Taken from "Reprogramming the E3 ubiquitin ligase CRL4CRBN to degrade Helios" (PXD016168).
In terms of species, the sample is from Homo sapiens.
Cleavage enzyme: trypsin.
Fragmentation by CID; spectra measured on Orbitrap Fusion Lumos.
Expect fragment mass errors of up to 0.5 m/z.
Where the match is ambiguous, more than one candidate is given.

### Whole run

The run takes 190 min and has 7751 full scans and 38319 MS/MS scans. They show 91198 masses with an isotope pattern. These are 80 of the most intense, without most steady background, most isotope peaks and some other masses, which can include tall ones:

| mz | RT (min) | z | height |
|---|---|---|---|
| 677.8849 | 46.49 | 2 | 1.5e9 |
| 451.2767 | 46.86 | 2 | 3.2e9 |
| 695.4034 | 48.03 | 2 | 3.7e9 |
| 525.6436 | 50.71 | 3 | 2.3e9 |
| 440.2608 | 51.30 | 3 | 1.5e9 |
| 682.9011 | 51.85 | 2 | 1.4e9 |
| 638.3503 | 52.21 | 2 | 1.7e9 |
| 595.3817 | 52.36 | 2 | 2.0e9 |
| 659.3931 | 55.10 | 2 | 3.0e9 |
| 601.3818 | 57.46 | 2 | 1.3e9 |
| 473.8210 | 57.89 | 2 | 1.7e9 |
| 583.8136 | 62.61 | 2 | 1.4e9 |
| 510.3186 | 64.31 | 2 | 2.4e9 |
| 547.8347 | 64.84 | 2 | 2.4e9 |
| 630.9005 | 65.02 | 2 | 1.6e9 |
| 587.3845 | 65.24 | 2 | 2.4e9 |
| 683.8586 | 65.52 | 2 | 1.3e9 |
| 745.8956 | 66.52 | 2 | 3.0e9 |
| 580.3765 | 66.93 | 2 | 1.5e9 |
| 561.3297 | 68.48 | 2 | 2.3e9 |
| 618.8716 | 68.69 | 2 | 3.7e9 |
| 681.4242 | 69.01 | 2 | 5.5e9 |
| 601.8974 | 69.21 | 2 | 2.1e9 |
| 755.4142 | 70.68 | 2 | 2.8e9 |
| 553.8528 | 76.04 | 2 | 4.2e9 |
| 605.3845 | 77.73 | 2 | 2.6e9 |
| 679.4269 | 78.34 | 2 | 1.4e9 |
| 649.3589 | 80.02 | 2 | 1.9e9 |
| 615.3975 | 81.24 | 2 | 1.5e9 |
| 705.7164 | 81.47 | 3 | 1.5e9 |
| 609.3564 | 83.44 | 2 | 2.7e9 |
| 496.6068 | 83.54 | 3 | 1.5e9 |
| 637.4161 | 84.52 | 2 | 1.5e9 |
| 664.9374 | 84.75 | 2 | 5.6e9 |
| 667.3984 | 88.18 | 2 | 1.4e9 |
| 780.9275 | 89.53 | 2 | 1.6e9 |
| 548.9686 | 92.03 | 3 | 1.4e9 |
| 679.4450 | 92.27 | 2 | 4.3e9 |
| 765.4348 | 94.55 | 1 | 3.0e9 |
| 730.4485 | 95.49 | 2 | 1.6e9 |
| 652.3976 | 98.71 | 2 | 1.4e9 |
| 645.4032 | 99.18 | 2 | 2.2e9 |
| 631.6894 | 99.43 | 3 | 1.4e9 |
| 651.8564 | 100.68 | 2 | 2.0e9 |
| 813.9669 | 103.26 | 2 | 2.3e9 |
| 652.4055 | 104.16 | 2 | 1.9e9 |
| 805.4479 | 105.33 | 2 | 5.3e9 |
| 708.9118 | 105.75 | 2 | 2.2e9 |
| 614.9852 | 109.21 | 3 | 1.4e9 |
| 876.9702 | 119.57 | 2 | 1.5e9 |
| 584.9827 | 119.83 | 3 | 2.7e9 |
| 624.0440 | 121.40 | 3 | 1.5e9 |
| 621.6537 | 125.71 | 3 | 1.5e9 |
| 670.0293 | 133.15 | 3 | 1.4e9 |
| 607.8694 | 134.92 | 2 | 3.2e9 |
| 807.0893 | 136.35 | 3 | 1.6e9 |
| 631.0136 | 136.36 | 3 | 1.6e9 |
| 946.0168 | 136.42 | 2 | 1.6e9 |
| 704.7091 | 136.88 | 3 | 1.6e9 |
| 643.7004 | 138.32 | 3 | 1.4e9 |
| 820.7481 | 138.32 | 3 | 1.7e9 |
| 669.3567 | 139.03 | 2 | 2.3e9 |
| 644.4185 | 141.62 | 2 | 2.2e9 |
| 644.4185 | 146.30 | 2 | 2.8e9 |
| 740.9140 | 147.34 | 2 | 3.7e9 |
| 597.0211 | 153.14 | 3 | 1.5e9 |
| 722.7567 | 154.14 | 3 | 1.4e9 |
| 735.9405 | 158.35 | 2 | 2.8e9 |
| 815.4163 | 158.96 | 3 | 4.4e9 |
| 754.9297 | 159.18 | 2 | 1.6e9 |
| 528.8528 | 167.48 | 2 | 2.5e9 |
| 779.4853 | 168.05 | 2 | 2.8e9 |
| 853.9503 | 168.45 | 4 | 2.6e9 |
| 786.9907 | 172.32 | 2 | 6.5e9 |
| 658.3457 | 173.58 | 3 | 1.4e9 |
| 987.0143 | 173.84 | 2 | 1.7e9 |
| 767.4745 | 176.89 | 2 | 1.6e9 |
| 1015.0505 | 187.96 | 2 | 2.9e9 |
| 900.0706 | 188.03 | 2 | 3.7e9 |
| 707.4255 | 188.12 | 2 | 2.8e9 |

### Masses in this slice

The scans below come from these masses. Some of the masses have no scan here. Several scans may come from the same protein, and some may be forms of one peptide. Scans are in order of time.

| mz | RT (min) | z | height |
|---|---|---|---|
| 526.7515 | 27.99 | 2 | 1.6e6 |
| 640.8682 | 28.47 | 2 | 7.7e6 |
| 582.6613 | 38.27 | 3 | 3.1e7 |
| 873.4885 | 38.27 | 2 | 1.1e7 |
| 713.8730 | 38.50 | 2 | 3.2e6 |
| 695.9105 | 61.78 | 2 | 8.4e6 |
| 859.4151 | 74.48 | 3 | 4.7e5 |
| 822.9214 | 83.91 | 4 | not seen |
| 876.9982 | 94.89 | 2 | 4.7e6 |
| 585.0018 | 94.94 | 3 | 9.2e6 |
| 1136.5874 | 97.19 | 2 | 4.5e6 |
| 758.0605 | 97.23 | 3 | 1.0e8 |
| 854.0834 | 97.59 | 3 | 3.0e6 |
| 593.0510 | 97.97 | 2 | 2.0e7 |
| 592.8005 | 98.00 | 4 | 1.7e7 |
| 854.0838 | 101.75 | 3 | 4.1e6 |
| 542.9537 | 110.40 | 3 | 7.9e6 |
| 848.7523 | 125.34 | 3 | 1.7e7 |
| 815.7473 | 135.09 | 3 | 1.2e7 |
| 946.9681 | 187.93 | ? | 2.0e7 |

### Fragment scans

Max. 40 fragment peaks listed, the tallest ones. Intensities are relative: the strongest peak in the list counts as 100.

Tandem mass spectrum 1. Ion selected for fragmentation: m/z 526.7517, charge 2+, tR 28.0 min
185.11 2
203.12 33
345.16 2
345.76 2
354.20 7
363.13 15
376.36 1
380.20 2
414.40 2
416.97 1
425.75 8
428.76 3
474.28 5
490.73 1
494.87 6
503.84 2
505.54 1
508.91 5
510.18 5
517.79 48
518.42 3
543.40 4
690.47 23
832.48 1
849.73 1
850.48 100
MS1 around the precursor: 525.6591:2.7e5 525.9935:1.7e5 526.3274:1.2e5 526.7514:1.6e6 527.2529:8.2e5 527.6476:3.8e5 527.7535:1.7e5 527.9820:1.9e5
Labelled peaks:
y2 203.12
y3 363.13
y4 510.18
b2 414.40
b3 543.40
b4 690.47
b5 850.48
y2-H2O 185.11
y3-H2O 345.16
b5-H2O 832.48
p-H2O(2+) 517.79
Matches: {"[TMT6plex]-ALEM[Oxidation]C[Carbamidomethyl]PS": 0.99}
Protein: Tetratricopeptide repeat protein 1 (TTC1, Q99614)

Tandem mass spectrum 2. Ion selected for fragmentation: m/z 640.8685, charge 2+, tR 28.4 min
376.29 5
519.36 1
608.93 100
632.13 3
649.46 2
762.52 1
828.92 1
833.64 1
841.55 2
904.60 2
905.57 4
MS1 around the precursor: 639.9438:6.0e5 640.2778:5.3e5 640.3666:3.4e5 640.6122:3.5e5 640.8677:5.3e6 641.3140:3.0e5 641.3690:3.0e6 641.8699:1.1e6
Labelled peaks:
y1 376.29
y4 649.46
y7 904.60
b3 519.36
b7 905.57
p-H2O(2+) 632.13
Matches: {"[TMT6plex]-M[Oxidation]AAIGTDK[TMT6plex]": 0.80, "[TMT6plex]-M[Oxidation]AALGTDK[TMT6plex]": 0.10}
The sequence fits with Ile and with Leu.
Protein: Transcription factor 12 (TCF12, Q99081) (or a close relative)

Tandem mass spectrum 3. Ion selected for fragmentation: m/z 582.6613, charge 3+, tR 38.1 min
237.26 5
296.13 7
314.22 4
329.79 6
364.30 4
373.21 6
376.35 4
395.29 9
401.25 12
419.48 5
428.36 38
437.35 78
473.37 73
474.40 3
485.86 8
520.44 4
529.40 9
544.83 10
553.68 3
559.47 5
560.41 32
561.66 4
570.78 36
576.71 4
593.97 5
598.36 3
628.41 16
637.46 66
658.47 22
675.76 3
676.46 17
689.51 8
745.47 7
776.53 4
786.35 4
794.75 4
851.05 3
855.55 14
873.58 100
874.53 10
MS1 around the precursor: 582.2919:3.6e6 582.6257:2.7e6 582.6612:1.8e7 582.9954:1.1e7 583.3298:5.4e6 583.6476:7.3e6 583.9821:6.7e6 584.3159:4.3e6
Labelled peaks:
y1 376.35
y2 473.37
y2(2+) 237.26
y3 560.41
y4 689.51
y5 776.53
y8(2+) 544.83
b3 559.47
b4 658.47
b5 745.47
b7(2+) 485.86
b8(2+) 529.40
b9(2+) 593.97
b10(2+) 637.46
b8-H2O(2+) 520.44
b10-H2O(2+) 628.41
b6-H2O(2+) or y6-H2O(2+) 428.36
y6(2+) or b6(2+) 437.35
b6-H2O or y6-H2O 855.55
y6 or b6 873.58
y2+i 474.40
Matches: {"[TMT6plex]-VETVSQPSESPK[TMT6plex]": 0.99}
Protein: Protein SCAF11 (SCAF11, Q99590)

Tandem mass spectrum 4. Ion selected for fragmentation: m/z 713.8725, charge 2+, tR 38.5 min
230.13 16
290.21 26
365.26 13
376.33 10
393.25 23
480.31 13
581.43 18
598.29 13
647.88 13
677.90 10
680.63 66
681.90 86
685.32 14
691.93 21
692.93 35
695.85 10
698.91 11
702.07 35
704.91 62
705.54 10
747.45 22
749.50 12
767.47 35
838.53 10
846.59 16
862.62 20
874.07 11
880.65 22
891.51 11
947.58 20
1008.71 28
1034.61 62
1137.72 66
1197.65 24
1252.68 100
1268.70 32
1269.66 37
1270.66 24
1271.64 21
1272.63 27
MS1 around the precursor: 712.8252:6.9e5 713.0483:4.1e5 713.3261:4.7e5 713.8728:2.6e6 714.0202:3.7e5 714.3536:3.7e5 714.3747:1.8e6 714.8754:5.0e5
Labelled peaks:
y2 290.21
y6 747.45
y7 846.59
y8 947.58
y9 1034.61
b1 393.25
b2 480.31
b3 581.43
b4 680.63
b5 767.47
b6 880.65
b7 1008.71
b8 1137.72
b9 1252.68
b5-H2O 749.50
b6-H2O 862.62
a1 or y6-H2O(2+) 365.26
p-H2O(2+) 704.91
Matches: {"[TMT6plex]-YSTVSLQEDR": 0.99}
Protein: Hyccin 2 (HYCC2, Q8IXS8)

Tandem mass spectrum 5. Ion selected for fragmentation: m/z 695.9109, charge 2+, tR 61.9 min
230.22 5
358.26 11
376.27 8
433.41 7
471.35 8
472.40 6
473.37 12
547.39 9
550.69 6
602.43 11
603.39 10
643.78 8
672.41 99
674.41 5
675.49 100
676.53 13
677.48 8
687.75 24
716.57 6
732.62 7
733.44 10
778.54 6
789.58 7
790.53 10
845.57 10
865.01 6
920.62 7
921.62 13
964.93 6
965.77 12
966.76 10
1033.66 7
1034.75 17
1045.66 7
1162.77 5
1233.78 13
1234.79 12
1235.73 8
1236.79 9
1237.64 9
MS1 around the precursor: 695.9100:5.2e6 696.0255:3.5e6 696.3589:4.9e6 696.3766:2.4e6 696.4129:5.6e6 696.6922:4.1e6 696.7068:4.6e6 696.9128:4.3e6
Labelled peaks:
y1 376.27
y2 433.41
y3 547.39
y5 789.58
y6 920.62
y7 1033.66
b1 358.26
b2 471.35
b3 602.43
p-NH3(2+) 687.75
Matches: {"[TMT6plex]-QLMIENGK[TMT6plex]": 0.99}
Protein: Very long chain fatty acid elongase 4 (ELOVL4, Q9GZR5)

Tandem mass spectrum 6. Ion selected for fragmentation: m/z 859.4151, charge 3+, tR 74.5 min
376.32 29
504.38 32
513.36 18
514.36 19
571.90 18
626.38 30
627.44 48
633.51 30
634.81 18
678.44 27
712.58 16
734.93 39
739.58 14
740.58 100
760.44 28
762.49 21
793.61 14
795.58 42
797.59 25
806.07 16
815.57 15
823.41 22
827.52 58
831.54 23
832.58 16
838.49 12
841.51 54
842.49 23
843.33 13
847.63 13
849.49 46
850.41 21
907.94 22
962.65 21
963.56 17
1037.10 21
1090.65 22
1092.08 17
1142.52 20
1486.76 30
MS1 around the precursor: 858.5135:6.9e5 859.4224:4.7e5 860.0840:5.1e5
Labelled peaks:
y1 376.32
y2 504.38
y3 633.51
y4 762.49
y5 849.49
y6 962.65
y7 1090.65
b7 1142.52
b7(2+) 571.90
b11 1486.76
b14(2+) 907.94
b16(2+) 1037.10
y5-H2O 831.54
b9-H2O(2+) 634.81
b10-H2O(2+) 678.44
b11-H2O(2+) 734.93
b17-H2O(2+) 1092.08
y5-H2O+i 832.58
y5+i 850.41
Matches: {"[TMT6plex]-EM[Oxidation]LM[Oxidation]C[Carbamidomethyl]DTSGSIQLSEEQK[TMT6plex]": 0.90}
Protein: Rac GTPase-activating protein 1 (RACGAP1, Q9H0H5)

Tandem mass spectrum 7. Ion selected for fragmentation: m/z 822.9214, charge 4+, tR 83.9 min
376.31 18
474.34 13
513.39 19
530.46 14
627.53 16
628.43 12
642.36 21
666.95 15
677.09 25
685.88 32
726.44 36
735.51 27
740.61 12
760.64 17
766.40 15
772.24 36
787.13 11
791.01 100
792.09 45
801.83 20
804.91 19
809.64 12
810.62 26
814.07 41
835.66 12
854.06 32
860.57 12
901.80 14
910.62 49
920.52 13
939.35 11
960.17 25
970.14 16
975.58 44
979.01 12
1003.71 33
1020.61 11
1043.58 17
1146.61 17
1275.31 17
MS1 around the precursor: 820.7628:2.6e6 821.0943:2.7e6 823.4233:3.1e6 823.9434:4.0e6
Labelled peaks:
y1 376.31
y2 513.39
y3 627.53
y4 740.61
y7 1043.58
y10(2+) 666.95
y14(2+) 854.06
y15(2+) 910.62
y16(2+) 960.17
y17(2+) 1003.71
y20(3+) 772.24
y25(3+) 939.35
b2 474.34
b6 860.57
b7 975.58
b9 1146.61
b11(2+) 685.88
b12(2+) 735.51
b14(2+) 835.66
b17(2+) 979.01
b23(2+) 1275.31
b16-H2O(2+) 920.52
b17-H2O(2+) 970.14
b18-H2O(2+) 1020.61
b4-H2O or b10(2+) 642.36
y13(2+) or y21(3+) 810.62
Matches: {"[TMT6plex]-EDSVSLN[Deamidated]GNHSVLSSTVTTSSTDLNHK[TMT6plex]": 0.85, "[TMT6plex]-EDSVSLNGN[Deamidated]HSVLSSTVTTSSTDLNHK[TMT6plex]": 0.05}
The peaks do not settle the modification site.
Protein: Transcription factor 12 (TCF12, Q99081)

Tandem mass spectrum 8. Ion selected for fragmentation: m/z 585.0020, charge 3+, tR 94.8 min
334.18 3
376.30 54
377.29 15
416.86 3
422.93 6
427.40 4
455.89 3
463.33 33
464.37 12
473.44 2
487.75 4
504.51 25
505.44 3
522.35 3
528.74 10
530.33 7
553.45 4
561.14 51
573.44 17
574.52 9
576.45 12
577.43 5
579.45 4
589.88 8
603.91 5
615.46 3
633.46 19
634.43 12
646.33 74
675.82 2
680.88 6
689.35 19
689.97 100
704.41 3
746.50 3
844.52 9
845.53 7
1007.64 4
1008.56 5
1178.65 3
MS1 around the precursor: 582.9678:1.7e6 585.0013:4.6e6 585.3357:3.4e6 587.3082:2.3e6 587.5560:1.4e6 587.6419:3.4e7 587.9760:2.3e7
Labelled peaks:
y1 376.30
y2 463.33
y3 576.45
y4 633.46
y5 746.50
y7 1008.56
b6 844.52
b6(2+) 422.93
b7 1007.64
b7(2+) 504.51
b8(2+) 561.14
b10(2+) 646.33
b11(2+) 689.35
y4-H2O 615.46
y1+i 377.29
y2+i 464.37
y3+i 577.43
Matches: {"[TMT6plex]-NTDQGVYLGLSK[TMT6plex]": 0.99}
Protein: Syntaxin-5 (STX5, Q13190)

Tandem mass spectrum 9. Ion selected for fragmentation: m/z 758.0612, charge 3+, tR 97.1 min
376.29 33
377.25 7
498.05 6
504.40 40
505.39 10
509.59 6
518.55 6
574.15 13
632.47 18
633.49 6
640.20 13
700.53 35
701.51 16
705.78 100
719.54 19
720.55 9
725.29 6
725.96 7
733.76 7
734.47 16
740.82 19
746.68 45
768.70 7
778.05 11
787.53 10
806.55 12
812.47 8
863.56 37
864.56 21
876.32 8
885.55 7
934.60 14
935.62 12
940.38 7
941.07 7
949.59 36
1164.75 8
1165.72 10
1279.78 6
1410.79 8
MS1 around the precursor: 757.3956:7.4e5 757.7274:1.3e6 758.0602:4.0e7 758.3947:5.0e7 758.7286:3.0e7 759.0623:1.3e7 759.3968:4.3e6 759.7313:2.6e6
Labelled peaks:
y1 376.29
y2 504.40
y3 632.47
y4 719.54
y5 806.55
y6 863.56
y7(2+) 498.05
b5 700.53
b6 787.53
b7 934.60
b8(2+) 518.55
b9 1164.75
b10(2+) 640.20
b11(2+) 705.78
b8-H2O(2+) 509.59
b9-H2O(2+) 574.15
b13-H2O(2+) 768.70
y1+i 377.25
y2+i 505.39
y3+i 633.49
y4+i 720.55
y6+i 864.56
Matches: {"[TMT6plex]-NVSGISFTENMGSSQQK[TMT6plex]": 0.99}
Protein: E3 SUMO-protein ligase RanBP2 (RANBP2, P49792)

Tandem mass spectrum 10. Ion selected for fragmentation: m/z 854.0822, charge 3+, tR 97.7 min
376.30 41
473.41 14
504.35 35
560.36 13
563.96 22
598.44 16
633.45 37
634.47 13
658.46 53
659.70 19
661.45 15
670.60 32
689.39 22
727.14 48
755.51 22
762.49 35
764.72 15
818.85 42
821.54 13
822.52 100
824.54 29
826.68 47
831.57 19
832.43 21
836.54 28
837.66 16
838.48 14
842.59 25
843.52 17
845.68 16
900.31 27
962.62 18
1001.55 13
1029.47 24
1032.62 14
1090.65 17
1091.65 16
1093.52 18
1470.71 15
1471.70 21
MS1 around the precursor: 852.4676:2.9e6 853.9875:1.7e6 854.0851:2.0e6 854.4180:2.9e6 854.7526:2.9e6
Labelled peaks:
y1 376.30
y2 504.35
y3 633.45
y4 762.49
y6 962.62
y7 1090.65
b7(2+) 563.96
b11 1470.71
b14(2+) 900.31
y5-H2O 831.57
y5-NH3 832.43
b10-H2O(2+) 670.60
b11-H2O(2+) 727.14
y3+i 634.47
Matches: {"[TMT6plex]-EMLM[Oxidation]C[Carbamidomethyl]DTSGSIQLSEEQK[TMT6plex]": 0.45, "[TMT6plex]-EM[Oxidation]LMC[Carbamidomethyl]DTSGSIQLSEEQK[TMT6plex]": 0.40}
The peaks do not settle the modification site.
Protein: Rac GTPase-activating protein 1 (RACGAP1, Q9H0H5)

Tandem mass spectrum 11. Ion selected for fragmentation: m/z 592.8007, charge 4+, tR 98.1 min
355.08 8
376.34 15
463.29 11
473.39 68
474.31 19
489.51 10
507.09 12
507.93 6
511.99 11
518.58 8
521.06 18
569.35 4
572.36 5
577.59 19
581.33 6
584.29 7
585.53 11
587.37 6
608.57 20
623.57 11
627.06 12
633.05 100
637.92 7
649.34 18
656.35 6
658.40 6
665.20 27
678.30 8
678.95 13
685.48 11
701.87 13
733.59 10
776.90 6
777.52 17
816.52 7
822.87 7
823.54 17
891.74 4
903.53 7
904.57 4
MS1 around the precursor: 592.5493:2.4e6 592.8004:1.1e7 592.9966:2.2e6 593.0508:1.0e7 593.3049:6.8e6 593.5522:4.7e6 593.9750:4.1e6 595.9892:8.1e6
Labelled peaks:
y1 376.34
y2 473.39
y3 587.37
y8(2+) 608.57
y10(2+) 733.59
y10(3+) 489.51
y11(2+) 776.90
y11(3+) 518.58
y14(3+) 637.92
b3 572.36
b4 685.48
b5 816.52
b6 903.53
b7(2+) 521.06
b8(2+) 577.59
b10(2+) 678.30
b12(2+) 822.87
b13(2+) 891.74
b14(3+) 633.05
y9(2+) or b15(3+) 665.20
y2+i 474.31
b6+i 904.57
Matches: {"[TMT6plex]-LDNLMSHLSDC[Carbamidomethyl]EHNPK[TMT6plex]": 0.99}
Protein: E3 ubiquitin-protein ligase NRDP1 (RNF41, Q9H4P4)

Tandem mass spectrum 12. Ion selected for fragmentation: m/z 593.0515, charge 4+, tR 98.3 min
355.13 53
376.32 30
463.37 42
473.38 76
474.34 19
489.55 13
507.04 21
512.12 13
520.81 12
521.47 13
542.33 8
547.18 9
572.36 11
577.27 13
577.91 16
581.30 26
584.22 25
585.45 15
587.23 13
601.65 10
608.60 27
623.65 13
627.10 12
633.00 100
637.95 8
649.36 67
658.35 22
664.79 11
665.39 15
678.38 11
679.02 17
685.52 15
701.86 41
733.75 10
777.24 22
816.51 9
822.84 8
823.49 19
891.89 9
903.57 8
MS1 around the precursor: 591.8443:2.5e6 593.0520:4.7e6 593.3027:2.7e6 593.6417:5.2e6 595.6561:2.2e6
Labelled peaks:
y1 376.32
y2 473.38
y3 587.23
y8(2+) 608.60
y9(2+) 664.79
y10(2+) 733.75
y10(3+) 489.55
y11(2+) 777.24
y14(3+) 637.95
b3 572.36
b4 685.52
b5 816.51
b6 903.57
b7(2+) 520.81
b8(2+) 577.27
b10(2+) 678.38
b12(2+) 822.84
b14(3+) 633.00
y2+i 474.34
Matches: {"[TMT6plex]-LDNLMSHLSDC[Carbamidomethyl]EHNPK[TMT6plex] picked at isotope +1": 0.99}
Protein: E3 ubiquitin-protein ligase NRDP1 (RNF41, Q9H4P4)

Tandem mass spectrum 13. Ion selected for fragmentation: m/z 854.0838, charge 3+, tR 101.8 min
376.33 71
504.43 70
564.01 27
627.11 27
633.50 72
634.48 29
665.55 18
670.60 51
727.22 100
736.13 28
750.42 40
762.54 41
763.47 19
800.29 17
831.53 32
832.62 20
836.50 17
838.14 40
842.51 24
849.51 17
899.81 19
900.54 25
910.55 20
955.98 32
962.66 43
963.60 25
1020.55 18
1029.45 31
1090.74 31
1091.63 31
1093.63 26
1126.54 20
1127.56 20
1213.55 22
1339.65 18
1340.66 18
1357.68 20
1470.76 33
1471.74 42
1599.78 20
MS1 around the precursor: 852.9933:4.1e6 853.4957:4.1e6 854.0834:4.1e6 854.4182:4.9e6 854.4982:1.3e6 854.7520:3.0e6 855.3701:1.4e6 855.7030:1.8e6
Compared with scan 6, this peptide measures about 15.99 Da lighter. Recurring here: scan 6's y1, y2, y3, y4, y5, y6 and y7. Shifted by that mass, divided by the ion's charge: scan 6's b7 to 1126.54, b7(2+) to 564.01, b11 to 1470.76, b14(2+) to 899.81, b16(2+) to 1029.45.
Labelled peaks:
y1 376.33
y2 504.43
y3 633.50
y4 762.54
y5 849.51
y6 962.66
y7 1090.74
b4 750.42
b5 910.55
b7 1126.54
b7(2+) 564.01
b8 1213.55
b10 1357.68
b11 1470.76
b11(2+) 736.13
b12(2+) 800.29
b14(2+) 899.81
b16(2+) 1029.45
y5-H2O 831.53
y10-H2O(2+) 665.55
b9-H2O(2+) 627.11
b10-H2O 1339.65
b10-H2O(2+) 670.60
b11-H2O(2+) 727.22
y3+i 634.48
y4+i 763.47
y5-H2O+i 832.62
y6+i 963.60
b10-H2O+i 1340.66
Matches: {"[TMT6plex]-EM[Oxidation]LMC[Carbamidomethyl]DTSGSIQLSEEQK[TMT6plex]": 0.75, "[TMT6plex]-EMLM[Oxidation]C[Carbamidomethyl]DTSGSIQLSEEQK[TMT6plex]": 0.25}
The peaks do not settle the modification site.
Protein: Rac GTPase-activating protein 1 (RACGAP1, Q9H0H5)

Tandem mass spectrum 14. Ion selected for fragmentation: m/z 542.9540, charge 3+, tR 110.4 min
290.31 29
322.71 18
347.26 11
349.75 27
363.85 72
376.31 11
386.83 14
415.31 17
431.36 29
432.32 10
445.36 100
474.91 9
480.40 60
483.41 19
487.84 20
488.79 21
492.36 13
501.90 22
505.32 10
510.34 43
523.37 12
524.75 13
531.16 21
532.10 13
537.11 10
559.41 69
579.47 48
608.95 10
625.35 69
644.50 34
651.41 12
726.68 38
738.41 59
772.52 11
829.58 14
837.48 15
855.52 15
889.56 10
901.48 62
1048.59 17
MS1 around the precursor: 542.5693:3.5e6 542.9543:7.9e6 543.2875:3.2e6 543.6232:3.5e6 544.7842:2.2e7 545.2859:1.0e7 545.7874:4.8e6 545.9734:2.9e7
Labelled peaks:
y1 376.31
y2 523.37
y4 651.41
y5 738.41
y7(2+) 492.36
b4 644.50
b4(2+) 322.71
b6 889.56
b6(2+) 445.36
b7(2+) 488.79
b8(2+) 524.75
y2-H2O 505.32
y7-H2O(2+) 483.41
p-H2O(3+) 537.11
Matches: {"[TMT6plex]-GNSRMNSAGM[Oxidation]K[TMT6plex]": 0.85}
Protein: Dentin matrix acidic phosphoprotein 1 (DMP1, Q13316)

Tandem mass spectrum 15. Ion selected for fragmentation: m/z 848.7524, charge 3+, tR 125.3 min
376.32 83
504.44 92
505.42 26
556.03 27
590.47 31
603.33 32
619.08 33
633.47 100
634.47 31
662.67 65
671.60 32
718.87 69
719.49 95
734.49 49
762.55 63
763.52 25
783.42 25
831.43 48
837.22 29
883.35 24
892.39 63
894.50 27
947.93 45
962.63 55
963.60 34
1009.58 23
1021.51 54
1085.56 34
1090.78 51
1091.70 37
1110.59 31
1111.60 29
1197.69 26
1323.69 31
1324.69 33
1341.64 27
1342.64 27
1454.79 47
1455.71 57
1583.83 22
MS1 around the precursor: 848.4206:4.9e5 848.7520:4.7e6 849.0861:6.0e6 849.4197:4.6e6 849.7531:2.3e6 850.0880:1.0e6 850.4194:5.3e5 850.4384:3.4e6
Against scan 6, this peptide measures about 31.99 Da lighter. Shared peaks include scan 6's y1, y2, y3, y4, y6 and y7. Shifted by that mass, divided by the ion's charge: that scan's b7 to 1110.59, b7(2+) to 556.03, b11 to 1454.79, b14(2+) to 892.39.
Labelled peaks:
y1 376.32
y2 504.44
y3 633.47
y4 762.55
y6 962.63
y7 1090.78
b3 603.33
b4 734.49
b5 894.50
b6 1009.58
b7 1110.59
b7(2+) 556.03
b8 1197.69
b10 1341.64
b10(2+) 671.60
b11 1454.79
b14(2+) 892.39
b9-H2O(2+) 619.08
b10-H2O 1323.69
b10-H2O(2+) 662.67
b11-H2O(2+) 718.87
b14-H2O(2+) 883.35
y2+i 505.42
y3+i 634.47
y4+i 763.52
y6+i 963.60
y7+i 1091.70
b10-H2O+i 1324.69
b10+i 1342.64
Matches: {"[TMT6plex]-EMLMC[Carbamidomethyl]DTSGSIQLSEEQK[TMT6plex]": 0.99}
Protein: Rac GTPase-activating protein 1 (RACGAP1, Q9H0H5)

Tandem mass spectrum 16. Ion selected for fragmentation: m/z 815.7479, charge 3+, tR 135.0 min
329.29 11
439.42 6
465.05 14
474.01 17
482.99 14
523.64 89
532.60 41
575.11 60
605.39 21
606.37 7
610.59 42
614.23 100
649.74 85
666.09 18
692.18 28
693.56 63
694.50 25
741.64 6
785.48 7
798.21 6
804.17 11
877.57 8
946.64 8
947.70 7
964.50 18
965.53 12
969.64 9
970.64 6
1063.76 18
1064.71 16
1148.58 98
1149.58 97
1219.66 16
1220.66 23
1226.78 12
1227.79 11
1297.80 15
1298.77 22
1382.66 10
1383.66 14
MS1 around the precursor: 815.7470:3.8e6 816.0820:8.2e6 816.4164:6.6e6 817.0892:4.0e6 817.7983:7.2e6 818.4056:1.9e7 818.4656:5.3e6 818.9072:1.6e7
Labelled peaks:
y8 964.50
y10 1148.58
y10(2+) 575.11
y11 1219.66
y11(2+) 610.59
y12 1382.66
y12(2+) 692.18
b1 329.29
b5 693.56
b7 877.57
b7(2+) 439.42
b9 1063.76
b9(2+) 532.60
b10 1226.78
b10(2+) 614.23
b11 1297.80
b11(2+) 649.74
b8-H2O 946.64
y8(2+) or b8(2+) 482.99
b5+i 694.50
y8+i 965.53
b10+i 1227.79
Matches: {"[TMT6plex]-VPPGLPSSVYAPSPNSDDFNR": 0.99}
Protein: Transcription factor 12 (TCF12, Q99081)

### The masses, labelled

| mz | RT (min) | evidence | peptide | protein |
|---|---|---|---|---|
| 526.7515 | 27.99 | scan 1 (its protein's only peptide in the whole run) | [TMT6plex]-ALEM[Oxidation]C[Carbamidomethyl]PS | TTC1 (rests on one peptide) |
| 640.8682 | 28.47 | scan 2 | [TMT6plex]-M[Oxidation]AAIGTDK[TMT6plex] (I or L uncertain) | TCF12 (or a close relative) |
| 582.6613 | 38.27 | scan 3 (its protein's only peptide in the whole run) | [TMT6plex]-VETVSQPSESPK[TMT6plex] | SCAF11 (rests on one peptide) |
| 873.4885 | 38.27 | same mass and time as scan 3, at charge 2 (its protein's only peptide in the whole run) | [TMT6plex]-VETVSQPSESPK[TMT6plex] | SCAF11 (rests on one peptide) |
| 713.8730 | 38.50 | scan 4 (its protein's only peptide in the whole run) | [TMT6plex]-YSTVSLQEDR | HYCC2 (rests on one peptide) |
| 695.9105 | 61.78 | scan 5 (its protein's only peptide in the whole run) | [TMT6plex]-QLMIENGK[TMT6plex] | ELOVL4 (rests on one peptide) |
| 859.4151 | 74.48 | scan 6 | [TMT6plex]-EM[Oxidation]LM[Oxidation]C[Carbamidomethyl]DTSGSIQLSEEQK[TMT6plex] | RACGAP1 |
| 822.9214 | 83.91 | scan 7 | [TMT6plex]-EDSVSLN[Deamidated]GNHSVLSSTVTTSSTDLNHK[TMT6plex] (site uncertain) | TCF12 |
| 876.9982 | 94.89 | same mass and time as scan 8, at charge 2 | [TMT6plex]-NTDQGVYLGLSK[TMT6plex] | STX5 |
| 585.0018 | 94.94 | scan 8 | [TMT6plex]-NTDQGVYLGLSK[TMT6plex] | STX5 |
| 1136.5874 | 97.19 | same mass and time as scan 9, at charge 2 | [TMT6plex]-NVSGISFTENMGSSQQK[TMT6plex] | RANBP2 |
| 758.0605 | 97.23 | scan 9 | [TMT6plex]-NVSGISFTENMGSSQQK[TMT6plex] | RANBP2 |
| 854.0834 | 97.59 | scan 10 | [TMT6plex]-EMLM[Oxidation]C[Carbamidomethyl]DTSGSIQLSEEQK[TMT6plex] (site uncertain) | RACGAP1 |
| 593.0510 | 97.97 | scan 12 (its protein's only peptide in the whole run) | [TMT6plex]-LDNLMSHLSDC[Carbamidomethyl]EHNPK[TMT6plex] picked at isotope +1 | RNF41 (rests on one peptide) |
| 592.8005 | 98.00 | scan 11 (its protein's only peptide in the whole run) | [TMT6plex]-LDNLMSHLSDC[Carbamidomethyl]EHNPK[TMT6plex] | RNF41 (rests on one peptide) |
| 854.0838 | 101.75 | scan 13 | [TMT6plex]-EM[Oxidation]LMC[Carbamidomethyl]DTSGSIQLSEEQK[TMT6plex] (site uncertain) | RACGAP1 |
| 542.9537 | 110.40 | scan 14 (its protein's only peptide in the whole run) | [TMT6plex]-GNSRMNSAGM[Oxidation]K[TMT6plex] | DMP1 (rests on one peptide) |
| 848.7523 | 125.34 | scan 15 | [TMT6plex]-EMLMC[Carbamidomethyl]DTSGSIQLSEEQK[TMT6plex] | RACGAP1 |
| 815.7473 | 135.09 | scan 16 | [TMT6plex]-VPPGLPSSVYAPSPNSDDFNR | TCF12 |
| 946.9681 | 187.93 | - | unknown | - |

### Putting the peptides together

- Scans 2, 7 and 16: 3 peptides of Transcription factor 12 (TCF12, Q99081). These scans cover residues 8-15, 186-206 and 471-497 of its 682 residues. 1 of the peptides could also come from a close relative.